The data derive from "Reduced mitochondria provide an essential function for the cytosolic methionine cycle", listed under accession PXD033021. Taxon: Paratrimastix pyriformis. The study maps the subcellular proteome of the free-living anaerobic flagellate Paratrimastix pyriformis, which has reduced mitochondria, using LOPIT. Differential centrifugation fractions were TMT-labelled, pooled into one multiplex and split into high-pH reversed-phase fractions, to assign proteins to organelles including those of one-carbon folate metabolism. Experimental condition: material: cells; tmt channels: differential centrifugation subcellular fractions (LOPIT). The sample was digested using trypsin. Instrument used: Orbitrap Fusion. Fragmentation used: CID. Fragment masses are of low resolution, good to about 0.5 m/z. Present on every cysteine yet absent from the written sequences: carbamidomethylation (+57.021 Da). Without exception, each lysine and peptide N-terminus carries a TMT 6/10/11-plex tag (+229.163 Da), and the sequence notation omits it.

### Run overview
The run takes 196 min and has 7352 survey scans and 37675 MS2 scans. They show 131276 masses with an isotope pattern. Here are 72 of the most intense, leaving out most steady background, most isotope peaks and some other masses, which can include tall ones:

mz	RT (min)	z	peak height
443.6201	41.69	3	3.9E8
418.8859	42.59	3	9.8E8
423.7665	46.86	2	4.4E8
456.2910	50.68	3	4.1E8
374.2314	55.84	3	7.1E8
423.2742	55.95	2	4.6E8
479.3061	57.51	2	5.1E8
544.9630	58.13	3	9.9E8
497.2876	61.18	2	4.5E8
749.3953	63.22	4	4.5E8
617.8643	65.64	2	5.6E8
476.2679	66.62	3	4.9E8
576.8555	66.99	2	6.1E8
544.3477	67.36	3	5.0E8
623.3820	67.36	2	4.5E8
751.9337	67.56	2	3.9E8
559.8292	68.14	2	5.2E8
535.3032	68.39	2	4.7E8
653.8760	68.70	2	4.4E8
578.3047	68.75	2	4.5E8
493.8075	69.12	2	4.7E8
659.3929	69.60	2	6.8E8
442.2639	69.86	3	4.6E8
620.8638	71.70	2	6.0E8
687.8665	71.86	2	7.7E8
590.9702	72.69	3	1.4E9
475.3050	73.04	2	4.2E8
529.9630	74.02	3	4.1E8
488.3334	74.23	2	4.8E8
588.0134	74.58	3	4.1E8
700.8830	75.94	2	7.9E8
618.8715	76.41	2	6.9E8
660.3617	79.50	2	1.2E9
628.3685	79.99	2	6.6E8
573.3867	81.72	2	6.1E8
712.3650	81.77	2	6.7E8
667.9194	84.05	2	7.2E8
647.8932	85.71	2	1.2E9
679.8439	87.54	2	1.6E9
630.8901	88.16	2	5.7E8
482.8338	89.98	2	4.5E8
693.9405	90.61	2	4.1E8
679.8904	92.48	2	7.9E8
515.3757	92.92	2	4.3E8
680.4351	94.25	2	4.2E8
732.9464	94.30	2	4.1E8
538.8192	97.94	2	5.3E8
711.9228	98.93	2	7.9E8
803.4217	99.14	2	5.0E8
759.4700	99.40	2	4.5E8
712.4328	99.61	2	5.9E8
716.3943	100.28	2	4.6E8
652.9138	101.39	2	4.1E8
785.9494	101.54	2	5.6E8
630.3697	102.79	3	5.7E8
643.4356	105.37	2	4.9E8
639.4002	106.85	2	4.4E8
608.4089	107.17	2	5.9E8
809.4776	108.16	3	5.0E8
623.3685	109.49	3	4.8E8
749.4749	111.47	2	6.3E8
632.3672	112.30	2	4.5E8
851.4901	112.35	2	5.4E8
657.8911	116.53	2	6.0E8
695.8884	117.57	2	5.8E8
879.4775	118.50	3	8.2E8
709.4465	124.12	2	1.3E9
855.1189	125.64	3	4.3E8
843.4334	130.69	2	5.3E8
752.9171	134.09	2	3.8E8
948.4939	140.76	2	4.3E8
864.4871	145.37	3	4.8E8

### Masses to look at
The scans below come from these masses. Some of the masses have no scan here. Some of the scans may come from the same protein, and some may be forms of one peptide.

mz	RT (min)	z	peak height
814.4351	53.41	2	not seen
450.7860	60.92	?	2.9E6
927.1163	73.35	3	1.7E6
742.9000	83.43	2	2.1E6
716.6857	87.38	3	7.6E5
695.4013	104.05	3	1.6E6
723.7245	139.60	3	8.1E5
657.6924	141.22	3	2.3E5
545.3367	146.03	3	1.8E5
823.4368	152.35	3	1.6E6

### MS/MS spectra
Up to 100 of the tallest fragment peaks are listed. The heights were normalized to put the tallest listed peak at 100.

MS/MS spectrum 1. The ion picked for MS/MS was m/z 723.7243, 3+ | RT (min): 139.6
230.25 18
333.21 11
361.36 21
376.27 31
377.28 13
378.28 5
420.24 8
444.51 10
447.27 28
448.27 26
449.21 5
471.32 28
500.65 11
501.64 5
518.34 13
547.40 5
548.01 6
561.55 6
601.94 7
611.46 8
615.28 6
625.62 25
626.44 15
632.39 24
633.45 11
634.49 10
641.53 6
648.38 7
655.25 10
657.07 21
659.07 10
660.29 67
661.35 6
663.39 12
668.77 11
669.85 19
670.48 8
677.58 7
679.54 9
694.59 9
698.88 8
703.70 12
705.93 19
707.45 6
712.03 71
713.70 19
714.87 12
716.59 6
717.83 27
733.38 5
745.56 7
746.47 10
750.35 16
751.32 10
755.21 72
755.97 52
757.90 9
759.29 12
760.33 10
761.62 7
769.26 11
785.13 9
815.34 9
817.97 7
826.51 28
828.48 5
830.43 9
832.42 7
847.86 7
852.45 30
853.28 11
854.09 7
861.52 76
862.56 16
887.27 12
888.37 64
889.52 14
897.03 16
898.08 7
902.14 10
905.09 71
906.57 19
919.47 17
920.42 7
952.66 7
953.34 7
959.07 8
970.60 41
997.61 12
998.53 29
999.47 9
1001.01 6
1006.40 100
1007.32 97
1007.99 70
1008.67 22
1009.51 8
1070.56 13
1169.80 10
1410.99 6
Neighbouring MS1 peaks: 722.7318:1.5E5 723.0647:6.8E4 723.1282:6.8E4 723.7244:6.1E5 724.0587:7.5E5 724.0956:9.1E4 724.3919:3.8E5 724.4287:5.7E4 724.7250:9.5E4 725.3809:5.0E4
Peaks accounted for: none made
Call: unidentified

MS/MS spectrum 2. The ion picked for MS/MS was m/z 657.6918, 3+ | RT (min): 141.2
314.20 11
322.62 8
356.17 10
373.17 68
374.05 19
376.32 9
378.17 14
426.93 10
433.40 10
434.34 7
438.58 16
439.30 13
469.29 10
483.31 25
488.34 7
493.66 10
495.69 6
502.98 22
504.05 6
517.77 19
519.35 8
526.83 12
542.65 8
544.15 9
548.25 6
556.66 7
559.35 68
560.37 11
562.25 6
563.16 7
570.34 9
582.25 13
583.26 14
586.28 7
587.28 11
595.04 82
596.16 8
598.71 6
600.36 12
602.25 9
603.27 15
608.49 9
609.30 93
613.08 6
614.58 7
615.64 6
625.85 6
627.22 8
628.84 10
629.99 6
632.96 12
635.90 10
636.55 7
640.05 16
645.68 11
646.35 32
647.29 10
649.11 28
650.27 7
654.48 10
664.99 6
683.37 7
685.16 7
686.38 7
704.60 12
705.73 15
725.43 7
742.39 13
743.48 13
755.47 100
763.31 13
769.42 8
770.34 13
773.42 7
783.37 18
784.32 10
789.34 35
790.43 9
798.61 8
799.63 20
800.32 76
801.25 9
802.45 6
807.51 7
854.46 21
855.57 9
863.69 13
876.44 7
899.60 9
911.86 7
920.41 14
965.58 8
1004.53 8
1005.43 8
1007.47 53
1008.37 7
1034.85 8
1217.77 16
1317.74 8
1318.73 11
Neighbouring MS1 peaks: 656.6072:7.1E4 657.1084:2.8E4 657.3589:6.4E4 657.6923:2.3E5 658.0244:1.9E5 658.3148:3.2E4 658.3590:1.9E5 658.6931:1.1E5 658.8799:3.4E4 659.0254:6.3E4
Peaks accounted for: b9++ (595.04) | b13++ (800.32) | y3 (373.17) | b8++ (559.35) | y8 (854.46) | y3 isotope (374.05) | y7 (783.37) | y14++ (770.34) | b5 (763.31) | y4-NH3 (469.29) | y6 (654.48) | y7 isotope (784.32) | y3-NH3 (356.17) | y8 isotope (855.57) | b7 (1004.53) | b10 (1317.74) | b6 (876.44) | y10++ (548.25)
Call: AMAEMLQLAEPAIPTR, 90%
Source protein: Uncharacterized protein (PAPYR_8508, A0ABQ8UD73)

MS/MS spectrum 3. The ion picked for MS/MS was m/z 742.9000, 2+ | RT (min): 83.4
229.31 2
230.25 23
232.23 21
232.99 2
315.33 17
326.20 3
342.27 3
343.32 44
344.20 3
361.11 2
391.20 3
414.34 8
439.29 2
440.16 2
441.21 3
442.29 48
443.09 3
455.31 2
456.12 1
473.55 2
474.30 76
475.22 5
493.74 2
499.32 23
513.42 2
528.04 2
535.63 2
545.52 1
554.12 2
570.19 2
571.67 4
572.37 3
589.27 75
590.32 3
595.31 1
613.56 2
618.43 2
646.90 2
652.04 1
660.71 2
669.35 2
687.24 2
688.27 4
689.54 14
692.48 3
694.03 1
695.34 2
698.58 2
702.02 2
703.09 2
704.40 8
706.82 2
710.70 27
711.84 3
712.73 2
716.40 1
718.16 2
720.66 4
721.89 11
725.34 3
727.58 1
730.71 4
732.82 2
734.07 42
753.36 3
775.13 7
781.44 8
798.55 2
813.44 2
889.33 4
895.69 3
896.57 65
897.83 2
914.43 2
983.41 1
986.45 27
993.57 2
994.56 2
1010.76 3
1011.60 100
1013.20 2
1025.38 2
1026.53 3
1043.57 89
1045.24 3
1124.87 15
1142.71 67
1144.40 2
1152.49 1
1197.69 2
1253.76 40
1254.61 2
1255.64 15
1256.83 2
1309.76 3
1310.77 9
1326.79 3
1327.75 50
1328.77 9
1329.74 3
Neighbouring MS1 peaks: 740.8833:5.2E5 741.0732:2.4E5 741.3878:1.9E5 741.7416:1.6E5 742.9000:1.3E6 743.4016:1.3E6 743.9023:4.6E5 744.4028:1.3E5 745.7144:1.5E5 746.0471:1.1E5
Peaks accounted for: b8 (1011.60) | y10 (1043.57) | y4 (474.30) | y5 (589.27) | y11 (1142.71) | b7 (896.57) | b2 (442.29) | b1 (343.32) | p-H2O++ (734.07) | b10 (1253.76) | y9 (986.45) | b5 (710.70) | b3 (499.32) | y2 (232.23) | a1 (315.33) | b9 (1124.87) | b11 (1310.77) | a2 (414.34) | b6 (781.44) | y6 (704.40) | y4 isotope (475.22) | y8 (889.33) | y10-NH3 (1026.53) | b2 isotope (443.09) | y5 isotope (590.32) | b5-H2O (692.48) | b5 isotope (711.84) | b8-H2O (993.57) | b10 isotope (1254.61)
Call: LVGPNADDIEGR, 99%
Source protein: non-specific serine/threonine protein kinase (PAPYR_1047, A0ABQ8UTG0)

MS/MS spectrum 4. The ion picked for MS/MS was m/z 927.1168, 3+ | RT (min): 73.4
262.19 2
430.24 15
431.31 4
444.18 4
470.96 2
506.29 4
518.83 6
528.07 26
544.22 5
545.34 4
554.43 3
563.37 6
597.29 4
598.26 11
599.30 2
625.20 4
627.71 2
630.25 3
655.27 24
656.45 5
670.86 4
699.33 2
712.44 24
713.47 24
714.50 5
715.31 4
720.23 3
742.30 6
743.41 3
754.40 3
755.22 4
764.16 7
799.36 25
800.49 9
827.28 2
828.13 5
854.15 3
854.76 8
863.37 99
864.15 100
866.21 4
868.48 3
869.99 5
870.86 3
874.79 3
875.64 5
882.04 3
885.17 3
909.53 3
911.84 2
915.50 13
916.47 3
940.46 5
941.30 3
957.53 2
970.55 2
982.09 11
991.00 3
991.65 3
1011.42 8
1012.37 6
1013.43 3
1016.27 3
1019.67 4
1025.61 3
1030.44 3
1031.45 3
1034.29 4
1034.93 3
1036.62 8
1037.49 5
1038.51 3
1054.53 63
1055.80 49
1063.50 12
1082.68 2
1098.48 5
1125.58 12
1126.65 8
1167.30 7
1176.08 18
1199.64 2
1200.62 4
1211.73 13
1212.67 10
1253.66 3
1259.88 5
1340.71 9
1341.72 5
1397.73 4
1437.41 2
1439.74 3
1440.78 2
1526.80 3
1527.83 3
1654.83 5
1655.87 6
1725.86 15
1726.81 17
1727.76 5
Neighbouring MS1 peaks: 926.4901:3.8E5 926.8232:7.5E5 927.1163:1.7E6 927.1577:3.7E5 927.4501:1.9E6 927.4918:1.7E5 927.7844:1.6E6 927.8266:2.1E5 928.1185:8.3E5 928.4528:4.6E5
Peaks accounted for: b16++ (863.37) | y12 (1054.53) | y12++ or b4 (528.07) | y9 (799.36) | y7 (655.27) | b16 isotope (1726.81) | y4 (430.24) | b16 (1725.86) | b11 (1211.73) | y13 (1125.58) | y6 (598.26) | b19-H2O++ (982.09) | b11 isotope (1212.67) | y9 isotope (800.49) | b12 (1340.71) | y12-H2O (1036.62) | b9 (1011.42) | y8 (742.30) | b9 isotope (1012.37) | b15 isotope (1655.87) | b12 isotope (1341.72) | y7 isotope (656.45) | b10 (1098.48) | b15 (1654.83) | b20++ (1019.67) | y4 isotope (431.31) | b13 (1397.73) | y19++ (885.17) | y14 (1253.66) | b14 isotope (1527.83) | b19++ (991.00) | y16 (1439.74) | b6 (754.40) | b14 (1526.80) | y8 isotope (743.41) | y2 (262.19) | y11 (957.53) | y6 isotope (599.30) | y16 isotope (1440.78)
Call: SGPGPEGEASIEGEQAPSAGSGPAPASR, 99%
Source protein: Uncharacterized protein (PAPYR_440, A0ABQ8UXI1)

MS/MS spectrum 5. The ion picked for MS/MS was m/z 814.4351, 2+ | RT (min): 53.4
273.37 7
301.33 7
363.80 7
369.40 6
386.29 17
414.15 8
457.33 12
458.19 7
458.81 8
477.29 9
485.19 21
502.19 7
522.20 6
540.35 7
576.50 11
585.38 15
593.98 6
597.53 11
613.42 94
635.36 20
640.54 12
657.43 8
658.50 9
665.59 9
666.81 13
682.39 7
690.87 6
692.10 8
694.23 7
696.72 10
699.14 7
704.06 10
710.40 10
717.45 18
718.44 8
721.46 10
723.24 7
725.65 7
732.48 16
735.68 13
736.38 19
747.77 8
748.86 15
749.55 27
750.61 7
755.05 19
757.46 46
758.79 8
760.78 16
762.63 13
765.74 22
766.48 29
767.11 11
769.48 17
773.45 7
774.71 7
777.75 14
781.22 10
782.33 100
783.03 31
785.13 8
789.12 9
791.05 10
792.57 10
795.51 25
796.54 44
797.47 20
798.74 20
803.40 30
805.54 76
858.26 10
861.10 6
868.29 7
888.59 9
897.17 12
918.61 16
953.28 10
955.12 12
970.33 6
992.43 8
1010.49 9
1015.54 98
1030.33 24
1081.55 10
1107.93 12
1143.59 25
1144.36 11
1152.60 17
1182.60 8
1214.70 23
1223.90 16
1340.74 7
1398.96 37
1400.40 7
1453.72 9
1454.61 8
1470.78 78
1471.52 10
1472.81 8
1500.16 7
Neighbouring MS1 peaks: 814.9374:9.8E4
Peaks accounted for: y11 (1015.54) | b4 (613.42) | p-H2O++ (805.54) | y12 (1143.59) | y13 (1214.70) | b3 (485.19) | b6 (797.47) | a6 (769.48) | b11 (1152.60) | a2 (386.29) | y10 (918.61) | y8 (732.48) | a4 (585.38) | a3 (457.33) | b10 (1081.55) | b5 (710.40) | b9 (1010.49) | b14 (1453.72) | b14 isotope (1454.61) | y7-H2O (657.43) | b2 (414.15) | a5 (682.39)
Call: PSAQPSVGGAAATER, 99%
Source protein: non-specific serine/threonine protein kinase (PAPYR_1047, A0ABQ8UTG0)

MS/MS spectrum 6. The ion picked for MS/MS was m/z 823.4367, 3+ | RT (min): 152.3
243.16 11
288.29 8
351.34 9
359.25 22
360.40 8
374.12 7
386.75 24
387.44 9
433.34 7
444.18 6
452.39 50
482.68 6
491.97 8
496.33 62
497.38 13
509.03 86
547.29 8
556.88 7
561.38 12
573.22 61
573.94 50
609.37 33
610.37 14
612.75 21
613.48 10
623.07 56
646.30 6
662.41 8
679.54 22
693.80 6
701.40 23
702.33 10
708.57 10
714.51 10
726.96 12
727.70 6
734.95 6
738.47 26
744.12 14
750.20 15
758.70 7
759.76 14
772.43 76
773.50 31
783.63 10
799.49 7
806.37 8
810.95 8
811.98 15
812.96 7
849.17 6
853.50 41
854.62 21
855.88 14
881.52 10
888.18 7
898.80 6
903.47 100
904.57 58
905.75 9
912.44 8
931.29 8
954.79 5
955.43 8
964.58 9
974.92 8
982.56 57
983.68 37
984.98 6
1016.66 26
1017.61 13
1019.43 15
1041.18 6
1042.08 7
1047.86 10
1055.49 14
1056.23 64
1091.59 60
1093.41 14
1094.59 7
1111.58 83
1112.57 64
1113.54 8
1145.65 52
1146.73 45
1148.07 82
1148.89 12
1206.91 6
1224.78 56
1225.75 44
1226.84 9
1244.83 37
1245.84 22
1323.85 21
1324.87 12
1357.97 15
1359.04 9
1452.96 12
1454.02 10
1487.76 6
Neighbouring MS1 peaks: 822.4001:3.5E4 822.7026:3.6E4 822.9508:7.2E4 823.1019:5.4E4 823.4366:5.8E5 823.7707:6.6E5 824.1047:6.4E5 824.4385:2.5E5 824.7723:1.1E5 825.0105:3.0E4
Peaks accounted for: b6 (903.47) | y9 (1111.58) | b18++ (1148.07) | b5 (772.43) | y9 isotope (1112.57) | y4 (496.33) | b3 (573.22) | b6 isotope (904.57) | y8 (982.56) | y10 (1224.78) | b9++ (623.07) | b8 (1145.65) | b8 isotope (1146.73) | y10 isotope (1225.75) | y7 (853.50) | b9 (1244.83) | y8 isotope (983.68) | y5 (609.37) | b5 isotope (773.50) | b7 (1016.66) | y6 (738.47) | b4 (701.40) | b9 isotope (1245.84) | y3 (359.25) | b10++ (679.54) | y11 (1323.85) | y7 isotope (854.62) | y10++ (612.75) | b10 (1357.97) | b16++ (1055.49) | y5 isotope (610.37) | b11++ (744.12) | y4 isotope (497.38) | b7 isotope (1017.61) | y12 (1452.96) | y12++ (726.96) | y11 isotope (1324.87) | y12 isotope (1454.02) | b4 isotope (702.33) | y13++ (783.63) | b10 isotope (1359.04) | y8-H2O (964.58) | y8++ (491.97) | y2 (288.29) | y9-H2O++ (547.29) | y11++ (662.41) | b12-H2O++ (799.49) | b2 (444.18) | b11-H2O++ (734.95) | y14++ (849.17)
Call: TLEQAMLEVLEEDEIHAIR, 99%
Source protein: Flagellar radial spoke protein 3 (PAPYR_2867, A0ABQ8UPC0)

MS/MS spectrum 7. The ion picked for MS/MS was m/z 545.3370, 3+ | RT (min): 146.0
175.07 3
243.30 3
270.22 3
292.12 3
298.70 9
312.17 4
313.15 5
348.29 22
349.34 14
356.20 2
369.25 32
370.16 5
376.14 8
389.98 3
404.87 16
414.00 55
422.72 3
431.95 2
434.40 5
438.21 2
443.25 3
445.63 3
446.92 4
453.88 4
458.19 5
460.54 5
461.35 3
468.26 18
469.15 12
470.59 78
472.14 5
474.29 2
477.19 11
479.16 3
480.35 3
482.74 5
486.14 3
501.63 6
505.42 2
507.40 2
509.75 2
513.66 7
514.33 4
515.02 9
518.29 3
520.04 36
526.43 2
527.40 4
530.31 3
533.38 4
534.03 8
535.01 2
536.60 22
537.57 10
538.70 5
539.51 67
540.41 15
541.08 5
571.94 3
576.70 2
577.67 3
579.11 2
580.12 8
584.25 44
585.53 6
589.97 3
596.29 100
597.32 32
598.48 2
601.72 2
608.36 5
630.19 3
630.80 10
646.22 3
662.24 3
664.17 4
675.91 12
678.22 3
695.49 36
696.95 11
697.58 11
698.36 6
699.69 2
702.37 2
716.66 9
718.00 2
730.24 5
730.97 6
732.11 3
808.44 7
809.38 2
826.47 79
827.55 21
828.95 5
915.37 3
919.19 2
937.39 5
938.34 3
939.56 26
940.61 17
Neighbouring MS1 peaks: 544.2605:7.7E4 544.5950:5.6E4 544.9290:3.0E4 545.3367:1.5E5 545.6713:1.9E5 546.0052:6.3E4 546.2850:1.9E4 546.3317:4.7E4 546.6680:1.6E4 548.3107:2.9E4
Peaks accounted for: y6 (596.29) | b6 (826.47) | b7++ (470.59) | b6++ (414.00) | b4 or b10++ (584.25) | y7 (695.49) | b8++ (520.04) | y3 (369.25) | y6 isotope (597.32) | b7 (939.56) | y7++ (348.29) | b6 isotope (827.55) | y4 (468.26) | b7 isotope (940.61) | y8++ (404.87) | b5 (697.58) | y6++ (298.70) | y3 isotope (370.16) | y2 (312.17) | y1 (175.07)
Call: LGALIELVGAVGHR, 99%
Source protein: non-specific serine/threonine protein kinase (PAPYR_1047, A0ABQ8UTG0)

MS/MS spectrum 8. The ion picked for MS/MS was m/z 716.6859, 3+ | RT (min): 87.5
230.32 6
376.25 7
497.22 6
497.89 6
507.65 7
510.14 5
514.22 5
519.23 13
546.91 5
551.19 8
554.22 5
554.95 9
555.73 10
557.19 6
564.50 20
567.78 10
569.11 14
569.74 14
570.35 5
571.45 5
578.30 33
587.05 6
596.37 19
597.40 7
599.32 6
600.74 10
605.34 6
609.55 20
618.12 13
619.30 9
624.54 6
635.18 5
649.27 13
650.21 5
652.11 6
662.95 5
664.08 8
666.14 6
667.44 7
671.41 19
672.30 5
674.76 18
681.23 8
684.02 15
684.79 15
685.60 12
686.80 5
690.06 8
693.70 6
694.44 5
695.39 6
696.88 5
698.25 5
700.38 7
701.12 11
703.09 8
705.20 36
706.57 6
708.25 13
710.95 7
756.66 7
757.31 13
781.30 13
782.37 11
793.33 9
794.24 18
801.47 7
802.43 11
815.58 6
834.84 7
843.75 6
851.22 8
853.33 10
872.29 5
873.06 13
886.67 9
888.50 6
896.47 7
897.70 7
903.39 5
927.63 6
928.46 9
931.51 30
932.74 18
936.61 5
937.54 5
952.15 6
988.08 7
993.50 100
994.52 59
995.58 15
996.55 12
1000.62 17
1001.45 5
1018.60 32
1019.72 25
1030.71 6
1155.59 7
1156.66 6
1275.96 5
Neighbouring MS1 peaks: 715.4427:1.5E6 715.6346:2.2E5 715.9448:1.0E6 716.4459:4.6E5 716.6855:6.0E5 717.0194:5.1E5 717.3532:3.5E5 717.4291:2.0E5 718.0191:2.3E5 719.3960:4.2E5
Peaks accounted for: y9 (993.50) | y9 isotope (994.52) | b8++ (578.30) | b7 (1018.60) | b6 (931.51) | b7 isotope (1019.72) | y11++ (609.55) | b4 (671.41) | b7-H2O (1000.62) | y7 (781.30) | y5 (519.23) | b5 (802.43) | b14++ or y16-H2O++ (886.67) | y15+++ (554.95) | b13++ (851.22) | y8 (896.47) | b8 (1155.59) | y9++ (497.22) | b15++ (952.15) | b8 isotope (1156.66) | b12++ (815.58) | b4 isotope (672.30)
Call: EQLAMESHPDYVAAMAR, 99%
Source protein: Uncharacterized protein (PAPYR_8508, A0ABQ8UD73)

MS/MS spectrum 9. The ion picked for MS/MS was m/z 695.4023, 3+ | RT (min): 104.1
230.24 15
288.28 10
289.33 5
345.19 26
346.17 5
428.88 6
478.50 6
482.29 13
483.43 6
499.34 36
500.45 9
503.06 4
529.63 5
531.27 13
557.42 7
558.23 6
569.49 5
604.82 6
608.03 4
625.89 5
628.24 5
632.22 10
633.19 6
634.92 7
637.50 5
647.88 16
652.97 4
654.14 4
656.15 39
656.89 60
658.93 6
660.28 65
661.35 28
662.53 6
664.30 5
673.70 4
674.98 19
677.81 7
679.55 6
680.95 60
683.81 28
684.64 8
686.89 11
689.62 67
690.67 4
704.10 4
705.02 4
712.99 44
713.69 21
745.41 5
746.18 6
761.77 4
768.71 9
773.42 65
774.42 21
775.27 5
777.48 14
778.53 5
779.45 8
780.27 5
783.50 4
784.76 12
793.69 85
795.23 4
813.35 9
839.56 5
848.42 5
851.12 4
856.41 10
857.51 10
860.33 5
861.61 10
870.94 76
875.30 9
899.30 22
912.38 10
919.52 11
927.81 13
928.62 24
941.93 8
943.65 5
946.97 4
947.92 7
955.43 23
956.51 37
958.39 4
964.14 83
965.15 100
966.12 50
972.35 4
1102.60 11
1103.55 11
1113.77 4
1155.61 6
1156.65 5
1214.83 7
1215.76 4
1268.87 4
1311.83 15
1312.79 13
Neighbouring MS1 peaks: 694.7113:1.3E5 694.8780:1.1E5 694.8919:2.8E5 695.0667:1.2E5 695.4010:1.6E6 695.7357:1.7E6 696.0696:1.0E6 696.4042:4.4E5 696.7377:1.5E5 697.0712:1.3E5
Peaks accounted for: b10++ (793.69) | y13++ (870.94) | p-H2O+++ (689.62) | b3 (660.28) | b4 (773.42) | y10++ (656.89) | y11++ (712.99) | y4 (499.34) | b3 isotope (661.35) | b1 (345.19) | b13++ (955.43) | b12++ (899.30) | b4 isotope (774.42) | y10-NH3++ or y10-H2O++ (647.88) | y10 (1311.83) | y12++ (777.48) | b2 (531.27) | y4-NH3 (482.29) | y10 isotope (1312.79) | y13-H2O++ (861.61) | y2 (288.28) | y12-H2O++ (768.71) | y4 isotope (500.45) | y9 (1214.83) | y8++ (557.42) | y4-NH3 isotope (483.43) | a4 (745.41) | y5-NH3 (839.56) | y8 (1113.77) | y9++ (608.03) | y9 isotope (1215.76)
Call: DWELPTGTVKPNLR, 99%
Source protein: Uncharacterized protein (PAPYR_7806, A0ABQ8UC66)

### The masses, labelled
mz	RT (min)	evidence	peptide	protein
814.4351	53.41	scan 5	PSAQPSVGGAAATER	non-specific serine/threonine protein kinase (A0ABQ8UTG0)
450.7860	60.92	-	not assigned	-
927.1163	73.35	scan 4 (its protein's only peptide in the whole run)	SGPGPEGEASIEGEQAPSAGSGPAPASR	Uncharacterized protein (A0ABQ8UXI1) (rests on one peptide)
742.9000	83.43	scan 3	LVGPNADDIEGR	non-specific serine/threonine protein kinase (A0ABQ8UTG0)
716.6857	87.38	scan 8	EQLAMESHPDYVAAMAR	Uncharacterized protein (A0ABQ8UD73)
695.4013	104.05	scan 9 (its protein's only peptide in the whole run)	DWELPTGTVKPNLR	Uncharacterized protein (A0ABQ8UC66) (rests on one peptide)
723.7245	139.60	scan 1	not assigned	-
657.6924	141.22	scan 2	AMAEMLQLAEPAIPTR	Uncharacterized protein (A0ABQ8UD73)
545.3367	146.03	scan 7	LGALIELVGAVGHR	non-specific serine/threonine protein kinase (A0ABQ8UTG0)
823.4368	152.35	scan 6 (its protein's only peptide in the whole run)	TLEQAMLEVLEEDEIHAIR	Flagellar radial spoke protein 3 (A0ABQ8UPC0) (rests on one peptide)

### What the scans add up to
- Scans 2 and 8: 2 peptides of Uncharacterized protein (PAPYR_8508, A0ABQ8UD73). These scans cover residues 129-145 and 466-481 of its 658 residues.
- Scans 3, 5 and 7: 3 peptides of non-specific serine/threonine protein kinase (PAPYR_1047, A0ABQ8UTG0). These scans cover residues 328-342, 804-815 and 902-915 of its 2359 residues.